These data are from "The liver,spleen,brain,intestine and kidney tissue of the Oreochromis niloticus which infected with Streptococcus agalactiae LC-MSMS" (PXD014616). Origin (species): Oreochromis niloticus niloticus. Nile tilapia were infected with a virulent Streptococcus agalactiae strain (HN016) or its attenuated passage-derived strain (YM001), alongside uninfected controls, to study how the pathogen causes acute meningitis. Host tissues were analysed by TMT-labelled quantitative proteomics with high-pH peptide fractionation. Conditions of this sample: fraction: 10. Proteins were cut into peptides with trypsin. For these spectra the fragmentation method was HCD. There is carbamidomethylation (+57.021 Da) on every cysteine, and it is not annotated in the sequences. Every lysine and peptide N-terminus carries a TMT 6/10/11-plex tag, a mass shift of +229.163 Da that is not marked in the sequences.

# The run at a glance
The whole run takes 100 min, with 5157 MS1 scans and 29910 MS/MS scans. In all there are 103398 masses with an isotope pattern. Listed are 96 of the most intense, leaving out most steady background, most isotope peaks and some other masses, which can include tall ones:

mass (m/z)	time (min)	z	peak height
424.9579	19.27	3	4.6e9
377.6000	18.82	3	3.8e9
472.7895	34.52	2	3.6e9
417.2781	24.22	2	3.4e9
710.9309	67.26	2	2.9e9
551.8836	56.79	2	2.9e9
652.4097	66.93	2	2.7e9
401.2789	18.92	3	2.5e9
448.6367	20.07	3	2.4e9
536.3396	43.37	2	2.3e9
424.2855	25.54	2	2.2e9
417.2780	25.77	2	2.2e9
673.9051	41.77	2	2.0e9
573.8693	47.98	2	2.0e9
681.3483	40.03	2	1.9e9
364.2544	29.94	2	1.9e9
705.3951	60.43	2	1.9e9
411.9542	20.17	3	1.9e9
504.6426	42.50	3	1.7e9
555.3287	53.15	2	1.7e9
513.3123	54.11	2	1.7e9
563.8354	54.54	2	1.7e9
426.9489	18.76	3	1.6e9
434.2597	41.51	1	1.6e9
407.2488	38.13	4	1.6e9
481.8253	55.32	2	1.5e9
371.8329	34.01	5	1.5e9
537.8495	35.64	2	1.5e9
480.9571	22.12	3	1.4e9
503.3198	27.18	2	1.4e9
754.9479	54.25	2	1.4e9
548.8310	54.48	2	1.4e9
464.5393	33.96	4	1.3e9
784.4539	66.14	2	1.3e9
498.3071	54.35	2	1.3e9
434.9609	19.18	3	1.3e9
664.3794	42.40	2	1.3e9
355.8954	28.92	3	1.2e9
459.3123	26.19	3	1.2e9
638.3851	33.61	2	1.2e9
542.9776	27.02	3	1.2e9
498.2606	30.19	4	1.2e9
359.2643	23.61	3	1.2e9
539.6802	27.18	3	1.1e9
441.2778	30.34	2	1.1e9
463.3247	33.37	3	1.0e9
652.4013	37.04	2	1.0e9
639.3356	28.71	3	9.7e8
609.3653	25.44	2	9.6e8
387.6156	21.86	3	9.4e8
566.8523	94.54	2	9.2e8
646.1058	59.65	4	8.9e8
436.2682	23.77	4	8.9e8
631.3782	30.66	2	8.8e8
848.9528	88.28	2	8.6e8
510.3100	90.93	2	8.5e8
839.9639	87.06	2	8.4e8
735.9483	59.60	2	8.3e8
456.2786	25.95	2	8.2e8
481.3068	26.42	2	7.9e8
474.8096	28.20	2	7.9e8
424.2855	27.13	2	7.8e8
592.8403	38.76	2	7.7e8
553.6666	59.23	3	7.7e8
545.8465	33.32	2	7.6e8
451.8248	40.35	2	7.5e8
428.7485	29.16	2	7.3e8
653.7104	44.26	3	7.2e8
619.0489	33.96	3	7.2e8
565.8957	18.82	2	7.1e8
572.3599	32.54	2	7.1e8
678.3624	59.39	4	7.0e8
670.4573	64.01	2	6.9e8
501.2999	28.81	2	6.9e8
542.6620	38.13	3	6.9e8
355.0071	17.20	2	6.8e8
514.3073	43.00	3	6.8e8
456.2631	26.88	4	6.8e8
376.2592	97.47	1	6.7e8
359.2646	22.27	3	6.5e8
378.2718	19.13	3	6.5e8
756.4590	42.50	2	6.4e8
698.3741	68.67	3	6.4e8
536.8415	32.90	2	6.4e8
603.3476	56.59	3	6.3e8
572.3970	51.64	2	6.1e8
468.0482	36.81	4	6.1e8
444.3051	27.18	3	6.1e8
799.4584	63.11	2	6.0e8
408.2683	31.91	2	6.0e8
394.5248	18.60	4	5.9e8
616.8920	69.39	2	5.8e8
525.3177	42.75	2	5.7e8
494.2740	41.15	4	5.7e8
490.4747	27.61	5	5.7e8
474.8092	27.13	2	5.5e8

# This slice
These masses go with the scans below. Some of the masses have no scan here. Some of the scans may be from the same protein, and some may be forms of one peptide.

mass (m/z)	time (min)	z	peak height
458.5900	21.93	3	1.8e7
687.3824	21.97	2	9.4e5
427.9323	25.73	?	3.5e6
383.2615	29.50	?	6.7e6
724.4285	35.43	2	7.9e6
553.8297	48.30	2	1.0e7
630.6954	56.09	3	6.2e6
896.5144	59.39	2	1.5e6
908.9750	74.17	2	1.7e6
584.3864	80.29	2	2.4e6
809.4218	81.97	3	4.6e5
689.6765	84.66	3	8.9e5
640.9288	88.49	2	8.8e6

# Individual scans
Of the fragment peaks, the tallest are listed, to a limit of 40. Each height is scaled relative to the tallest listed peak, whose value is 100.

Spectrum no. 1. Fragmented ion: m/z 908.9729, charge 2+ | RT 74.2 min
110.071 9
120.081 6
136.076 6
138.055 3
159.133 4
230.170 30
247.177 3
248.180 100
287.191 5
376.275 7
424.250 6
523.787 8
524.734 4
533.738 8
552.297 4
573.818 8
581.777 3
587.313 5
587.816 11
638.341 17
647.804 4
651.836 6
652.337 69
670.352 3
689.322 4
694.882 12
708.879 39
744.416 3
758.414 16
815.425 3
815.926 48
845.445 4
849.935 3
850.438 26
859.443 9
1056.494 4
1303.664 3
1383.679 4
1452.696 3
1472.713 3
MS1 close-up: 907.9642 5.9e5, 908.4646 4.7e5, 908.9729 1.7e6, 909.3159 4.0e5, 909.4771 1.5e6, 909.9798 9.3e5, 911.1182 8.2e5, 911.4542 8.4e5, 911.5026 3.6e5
Peak identities: none
Peptide call: no peptide assigned

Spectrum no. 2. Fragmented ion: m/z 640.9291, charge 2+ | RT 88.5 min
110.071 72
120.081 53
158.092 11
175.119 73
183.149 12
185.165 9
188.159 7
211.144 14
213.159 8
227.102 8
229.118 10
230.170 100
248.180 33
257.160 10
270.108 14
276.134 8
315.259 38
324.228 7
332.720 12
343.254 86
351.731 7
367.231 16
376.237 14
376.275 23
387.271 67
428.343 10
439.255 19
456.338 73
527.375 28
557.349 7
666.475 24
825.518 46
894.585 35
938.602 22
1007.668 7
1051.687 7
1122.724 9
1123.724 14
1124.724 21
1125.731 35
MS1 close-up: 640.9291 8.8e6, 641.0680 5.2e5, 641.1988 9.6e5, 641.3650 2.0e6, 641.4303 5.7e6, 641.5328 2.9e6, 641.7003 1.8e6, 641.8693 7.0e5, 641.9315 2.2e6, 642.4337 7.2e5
Peak identities: 175.119 y1, 387.271 y3, 825.518 y7, 938.602 y8, 343.254 b1, 456.338 b2, 666.475 b4, 894.585 b6, 1007.668 b7, 158.092 y1-NH3, 257.160 y2-NH3, 315.259 a1, 428.343 a2, 183.149 int. LP-CO, 185.165 int. LV-CO, 211.144 int. LP, 213.159 int. LV, 229.118 int. ID, 324.228 int. LPL, 439.255 int. PLID, 230.170 whole tag
Peptide call: LLPLIDLVR
How sure: firm
Source protein: Complement component 6, duplicate 1 (c6.2, A0A669DWC4)

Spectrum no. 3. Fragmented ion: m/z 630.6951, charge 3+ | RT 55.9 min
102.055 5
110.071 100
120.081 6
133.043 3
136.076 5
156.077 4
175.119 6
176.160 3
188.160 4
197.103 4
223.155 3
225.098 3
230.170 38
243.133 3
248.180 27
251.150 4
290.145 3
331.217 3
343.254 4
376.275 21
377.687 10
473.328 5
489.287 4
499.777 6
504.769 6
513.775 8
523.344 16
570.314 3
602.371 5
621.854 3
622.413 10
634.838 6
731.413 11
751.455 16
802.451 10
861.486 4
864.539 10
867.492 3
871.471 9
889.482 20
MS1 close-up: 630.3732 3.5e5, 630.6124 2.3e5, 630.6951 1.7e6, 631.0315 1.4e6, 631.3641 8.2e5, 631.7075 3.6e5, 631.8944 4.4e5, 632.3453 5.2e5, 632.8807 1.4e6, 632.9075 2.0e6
Peak identities: 376.275 y1, 523.344 y2, 622.413 y3, 751.455 y4, 864.539 y5, 331.217 b1, 489.287 b3, 602.371 b4, 731.413 b5, 802.451 b6, 889.482 b7, 513.775 b8^2, 570.314 b9^2, 634.838 b10^2, 871.471 b7-H2O, 504.769 b8-H2O^2, 861.486 a7, 197.103 int. SH-CO, 223.155 int. HL-CO, 225.098 int. SH, 243.133 int. LE, 251.150 int. HL, 102.055 imm. E, 110.071 imm. H, 120.081 imm. F, 230.170 whole tag
Peptide call: TGTLEASHLEVFK
How sure: firm
Source protein: Apolipoprotein M (LOC106096596, A0A669B3C8)

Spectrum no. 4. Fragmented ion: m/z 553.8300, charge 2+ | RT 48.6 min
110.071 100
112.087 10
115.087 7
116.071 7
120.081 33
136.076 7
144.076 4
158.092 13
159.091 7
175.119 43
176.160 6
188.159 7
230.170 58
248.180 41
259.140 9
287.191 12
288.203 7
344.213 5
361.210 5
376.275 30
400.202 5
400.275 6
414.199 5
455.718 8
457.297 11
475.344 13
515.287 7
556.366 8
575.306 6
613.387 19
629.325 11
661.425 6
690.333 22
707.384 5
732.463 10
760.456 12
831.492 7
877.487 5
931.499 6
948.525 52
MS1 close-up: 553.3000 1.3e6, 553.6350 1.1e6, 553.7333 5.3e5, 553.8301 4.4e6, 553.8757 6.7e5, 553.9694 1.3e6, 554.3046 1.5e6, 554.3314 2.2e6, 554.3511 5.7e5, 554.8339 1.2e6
Peak identities: 175.119 y1, 707.384 y7, 287.191 b1, 400.275 b2, 457.297 b3, 556.366 b4, 613.387 b5, 760.456 b6, 831.492 b7, 158.092 y1-NH3, 259.140 y2-NH3, 732.463 a6, 112.087 imm. R-NH3, 120.081 imm. F, 230.170 whole tag
Peptide call: GLGVGFATR
How sure: firm
Source protein: Cellular retinoic acid-binding protein 1 (FABP7, A0A669DTC0)

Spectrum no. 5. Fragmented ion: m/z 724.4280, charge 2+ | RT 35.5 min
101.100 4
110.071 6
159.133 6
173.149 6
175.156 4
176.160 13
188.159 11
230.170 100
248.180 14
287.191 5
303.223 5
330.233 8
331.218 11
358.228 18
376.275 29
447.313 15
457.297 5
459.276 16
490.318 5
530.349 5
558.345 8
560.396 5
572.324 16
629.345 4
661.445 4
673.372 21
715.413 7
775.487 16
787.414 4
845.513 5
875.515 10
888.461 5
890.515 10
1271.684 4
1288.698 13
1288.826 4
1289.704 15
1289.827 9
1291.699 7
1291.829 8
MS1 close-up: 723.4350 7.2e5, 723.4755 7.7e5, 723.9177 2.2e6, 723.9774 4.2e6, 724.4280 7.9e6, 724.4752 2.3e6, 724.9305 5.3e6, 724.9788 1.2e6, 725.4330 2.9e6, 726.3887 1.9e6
Peak identities: 376.275 y1, 447.313 y2, 560.396 y3, 661.445 y4, 775.487 y5, 890.515 y6, 331.218 b1, 459.276 b2, 558.345 b3, 673.372 b4, 787.414 b5, 888.461 b6, 303.223 a1, 530.349 a3, 230.170 whole tag
Peptide call: TQVN[+0.9840]NTIAK
How sure: firm
Source protein: Reticulon (rtn3, I3J7G1)

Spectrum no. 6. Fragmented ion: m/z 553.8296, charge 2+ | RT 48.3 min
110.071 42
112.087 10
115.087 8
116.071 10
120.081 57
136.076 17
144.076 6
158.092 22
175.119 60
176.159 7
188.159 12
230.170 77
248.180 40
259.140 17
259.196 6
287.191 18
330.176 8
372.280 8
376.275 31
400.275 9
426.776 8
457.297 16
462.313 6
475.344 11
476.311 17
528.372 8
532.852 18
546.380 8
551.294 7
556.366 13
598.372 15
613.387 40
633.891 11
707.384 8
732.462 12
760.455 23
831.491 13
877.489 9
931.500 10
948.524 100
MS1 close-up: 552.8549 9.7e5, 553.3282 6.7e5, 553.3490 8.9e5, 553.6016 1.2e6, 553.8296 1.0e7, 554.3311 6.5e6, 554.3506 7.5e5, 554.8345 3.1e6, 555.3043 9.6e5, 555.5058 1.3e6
Same precursor as scan 4 and at about the same time. Recurring here: that scan's b2, b3, b4, b5, b6, b7, y1 and y7.
Peak identities: 175.119 y1, 551.294 y5, 707.384 y7, 287.191 b1, 400.275 b2, 457.297 b3, 556.366 b4, 613.387 b5, 760.455 b6, 831.491 b7, 158.092 y1-NH3, 259.140 y2-NH3, 330.176 y3-NH3, 259.196 a1, 372.280 a2, 528.372 a4, 732.462 a6, 112.087 imm. R-NH3, 120.081 imm. F, 230.170 whole tag
Peptide call: GLGVGFATR
How sure: firm
Source protein: Cellular retinoic acid-binding protein 1 (FABP7, A0A669DTC0)

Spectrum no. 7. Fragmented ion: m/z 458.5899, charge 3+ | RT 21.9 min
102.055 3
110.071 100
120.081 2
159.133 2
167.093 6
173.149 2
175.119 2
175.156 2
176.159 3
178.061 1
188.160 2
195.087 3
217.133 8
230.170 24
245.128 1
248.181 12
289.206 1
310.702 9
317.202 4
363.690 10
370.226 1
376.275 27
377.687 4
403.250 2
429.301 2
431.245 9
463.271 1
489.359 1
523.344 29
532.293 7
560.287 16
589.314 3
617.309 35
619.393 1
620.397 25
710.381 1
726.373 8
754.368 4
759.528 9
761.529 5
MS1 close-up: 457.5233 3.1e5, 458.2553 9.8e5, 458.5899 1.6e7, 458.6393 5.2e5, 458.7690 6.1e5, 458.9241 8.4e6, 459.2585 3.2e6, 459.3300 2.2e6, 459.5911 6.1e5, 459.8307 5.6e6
Peak identities: 376.275 y1, 523.344 y2, 620.397 y3, 310.702 y3^2, 317.202 b1, 431.245 b2, 560.287 b3, 617.309 b4, 754.368 b5, 377.687 b5^2, 289.206 a1, 403.250 a2, 532.293 a3, 589.314 a4, 726.373 a5, 167.093 int. GH-CO, 195.087 int. GH, 217.133 int. PF-CO, 245.128 int. PF, 102.055 imm. E, 110.071 imm. H, 120.081 imm. F, 230.170 whole tag
Peptide call: SNEGHPFK
How sure: firm
Source protein: Reticulon (rtn3, I3J7G1)

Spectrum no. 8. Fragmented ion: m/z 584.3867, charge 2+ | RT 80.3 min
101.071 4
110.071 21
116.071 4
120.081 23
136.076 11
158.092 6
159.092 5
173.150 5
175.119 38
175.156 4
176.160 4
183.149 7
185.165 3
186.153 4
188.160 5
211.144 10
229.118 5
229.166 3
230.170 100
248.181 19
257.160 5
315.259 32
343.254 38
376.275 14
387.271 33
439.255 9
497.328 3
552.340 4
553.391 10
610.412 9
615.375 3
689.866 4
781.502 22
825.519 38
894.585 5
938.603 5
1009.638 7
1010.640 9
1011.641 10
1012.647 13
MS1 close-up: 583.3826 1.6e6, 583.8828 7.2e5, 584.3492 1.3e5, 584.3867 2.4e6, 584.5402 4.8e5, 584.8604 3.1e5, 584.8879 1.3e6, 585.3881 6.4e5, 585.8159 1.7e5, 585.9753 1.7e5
Relative to scan 2, this peptide measures about 113.08 Da lighter. Shared peaks include scan 2's b1, y1, y3 and y7. Shifted by that mass: scan 2's b4 to 553.391 (b3 here), b6 to 781.502 (b5 here), b7 to 894.585 (b6 here).
Peak identities: 175.119 y1, 387.271 y3, 825.519 y7, 343.254 b1, 553.391 b3, 781.502 b5, 894.585 b6, 158.092 y1-NH3, 257.160 y2-NH3, 315.259 a1, 183.149 int. PL-CO, 211.144 int. PL, 229.118 int. ID, 439.255 int. PLID, 552.340 int. PLIDL, 230.170 whole tag
Peptide call: LPLIDLVR
How sure: firm
Source protein: Complement component 6, duplicate 1 (c6.2, A0A669DWC4)

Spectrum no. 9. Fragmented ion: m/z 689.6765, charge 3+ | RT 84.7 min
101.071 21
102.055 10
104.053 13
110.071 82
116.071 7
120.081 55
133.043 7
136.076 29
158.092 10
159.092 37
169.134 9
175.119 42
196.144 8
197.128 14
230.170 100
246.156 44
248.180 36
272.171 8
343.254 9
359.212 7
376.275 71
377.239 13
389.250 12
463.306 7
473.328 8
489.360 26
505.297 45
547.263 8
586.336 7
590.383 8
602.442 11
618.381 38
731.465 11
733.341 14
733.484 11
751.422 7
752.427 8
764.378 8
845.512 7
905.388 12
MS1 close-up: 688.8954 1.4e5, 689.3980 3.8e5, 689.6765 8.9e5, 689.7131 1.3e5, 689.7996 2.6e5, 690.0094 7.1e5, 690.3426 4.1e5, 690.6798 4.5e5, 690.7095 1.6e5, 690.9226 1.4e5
Peak identities: 175.119 y1, 246.156 y2, 547.263 y4, 733.341 y5, 905.388 y7, 377.239 b1, 505.297 b2, 618.381 b3, 731.465 b4, 845.512 b5, 158.092 y1-NH3, 590.383 a3, 101.071 imm. Q, 102.055 imm. E, 120.081 imm. F, 159.092 imm. W, 230.170 whole tag
Peptide call: FQIINSTEGDWWDAR
How sure: firm
Source protein: Tyrosine-protein kinase (FYN, A0A669EM84)

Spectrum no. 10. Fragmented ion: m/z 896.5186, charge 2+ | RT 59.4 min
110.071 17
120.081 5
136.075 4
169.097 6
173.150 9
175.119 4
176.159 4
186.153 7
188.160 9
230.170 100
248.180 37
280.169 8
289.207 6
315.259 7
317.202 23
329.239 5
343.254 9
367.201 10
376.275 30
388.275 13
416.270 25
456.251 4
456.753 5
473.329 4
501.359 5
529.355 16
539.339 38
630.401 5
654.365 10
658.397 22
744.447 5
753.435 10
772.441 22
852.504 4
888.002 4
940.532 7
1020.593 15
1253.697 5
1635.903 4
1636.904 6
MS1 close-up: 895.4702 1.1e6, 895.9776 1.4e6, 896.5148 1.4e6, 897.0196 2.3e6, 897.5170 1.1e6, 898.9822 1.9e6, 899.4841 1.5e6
Peak identities: 376.275 y1, 539.339 y2, 654.365 y3, 753.435 y4, 852.504 y5, 1020.593 y7, 317.202 b1, 416.270 b2, 529.355 b3, 658.397 b4, 772.441 b5, 940.532 b7, 1253.697 b10, 289.207 a1, 388.275 a2, 501.359 a3, 630.401 a4, 744.447 a5, 888.002 p-NH3^2, 169.097 int. PA, 136.075 imm. Y, 230.170 whole tag
Peptide call: SVLENPAVVDYK
How sure: firm
Source protein: Complement component 6, duplicate 1 (c6.2, A0A669DWC4)

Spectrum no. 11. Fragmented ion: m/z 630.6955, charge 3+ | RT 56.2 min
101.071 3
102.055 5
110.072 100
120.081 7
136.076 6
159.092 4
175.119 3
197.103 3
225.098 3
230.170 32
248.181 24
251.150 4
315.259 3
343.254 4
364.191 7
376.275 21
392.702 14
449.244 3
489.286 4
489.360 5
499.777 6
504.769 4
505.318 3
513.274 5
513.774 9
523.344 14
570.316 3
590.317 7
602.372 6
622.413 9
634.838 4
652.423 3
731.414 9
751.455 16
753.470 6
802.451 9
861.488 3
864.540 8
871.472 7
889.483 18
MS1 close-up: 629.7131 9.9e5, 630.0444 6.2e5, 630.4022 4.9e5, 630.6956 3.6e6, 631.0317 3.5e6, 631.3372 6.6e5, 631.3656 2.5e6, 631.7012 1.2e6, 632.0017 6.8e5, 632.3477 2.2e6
Same precursor as scan 3 and at about the same time. Shared peaks include that scan's b8^2, b9^2, b10^2, y1, y2, y3, y4 and y5.
Peak identities: 376.275 y1, 523.344 y2, 622.413 y3, 751.455 y4, 864.540 y5, 489.286 b3, 602.372 b4, 731.414 b5, 802.451 b6, 889.483 b7, 513.774 b8^2, 570.316 b9^2, 634.838 b10^2, 871.472 b7-H2O, 504.769 b8-H2O^2, 861.488 a7, 197.103 int. SH-CO, 225.098 int. SH, 251.150 int. HL, 102.055 imm. E, 110.072 imm. H, 120.081 imm. F, 230.170 whole tag
Peptide call: TGTLEASHLEVFK
How sure: firm
Source protein: Apolipoprotein M (LOC106096596, A0A669B3C8)

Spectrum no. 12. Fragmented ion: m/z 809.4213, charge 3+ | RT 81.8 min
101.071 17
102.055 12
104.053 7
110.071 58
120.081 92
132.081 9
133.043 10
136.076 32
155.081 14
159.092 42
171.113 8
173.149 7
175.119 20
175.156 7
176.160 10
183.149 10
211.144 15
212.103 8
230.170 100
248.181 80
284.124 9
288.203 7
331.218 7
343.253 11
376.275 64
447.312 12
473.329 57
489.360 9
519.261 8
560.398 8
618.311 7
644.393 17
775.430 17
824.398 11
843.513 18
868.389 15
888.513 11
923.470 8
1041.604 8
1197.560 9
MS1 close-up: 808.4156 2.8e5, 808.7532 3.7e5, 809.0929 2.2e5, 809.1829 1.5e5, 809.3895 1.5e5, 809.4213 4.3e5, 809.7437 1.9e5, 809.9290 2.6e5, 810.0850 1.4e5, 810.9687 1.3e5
Peak identities: 376.275 y1, 447.312 y2, 560.398 y3, 843.513 y6, 1041.604 y8, 519.261 b3, 868.389 b6, 284.124 int. PGE, 102.055 imm. E, 120.081 imm. F, 159.092 imm. W, 230.170 whole tag
Peptide call: SSDFSDITN[+0.9840]WPTPGELAK via the M+2 peak
How sure: tentative
Could also be: SSDFSDITNWPTPGELAK via the M+3 peak (speculative)
Source protein: La ribonucleoprotein 1B (larp1b, I3K3A7)

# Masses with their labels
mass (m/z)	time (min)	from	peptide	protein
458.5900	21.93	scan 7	SNEGHPFK	rtn3
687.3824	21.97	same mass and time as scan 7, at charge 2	SNEGHPFK	rtn3
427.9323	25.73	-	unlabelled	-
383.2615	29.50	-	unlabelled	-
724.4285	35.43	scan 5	TQVN[+0.9840]NTIAK	rtn3
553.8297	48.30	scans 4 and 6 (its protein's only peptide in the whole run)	GLGVGFATR	FABP7 (rests on one peptide)
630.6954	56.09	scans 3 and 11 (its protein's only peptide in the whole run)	TGTLEASHLEVFK	Apolipoprotein M (A0A669B3C8) (rests on one peptide)
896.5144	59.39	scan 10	SVLENPAVVDYK	c6.2
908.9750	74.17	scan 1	unlabelled	-
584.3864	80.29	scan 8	LPLIDLVR	c6.2
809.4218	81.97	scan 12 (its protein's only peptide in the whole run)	SSDFSDITN[+0.9840]WPTPGELAK via the M+2 peak (uncertain)	larp1b (rests on one peptide)
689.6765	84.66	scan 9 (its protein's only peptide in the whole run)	FQIINSTEGDWWDAR	FYN (rests on one peptide)
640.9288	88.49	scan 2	LLPLIDLVR	c6.2

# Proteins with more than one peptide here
- Scans 2, 8 and 10: 3 peptides of Complement component 6, duplicate 1 (c6.2, A0A669DWC4). These scans cover residues 560-580 of its 1019 residues.
- Scans 5 and 7: 2 peptides of Reticulon (rtn3, I3J7G1). These scans cover residues 109-116 and 208-216 of its 231 residues.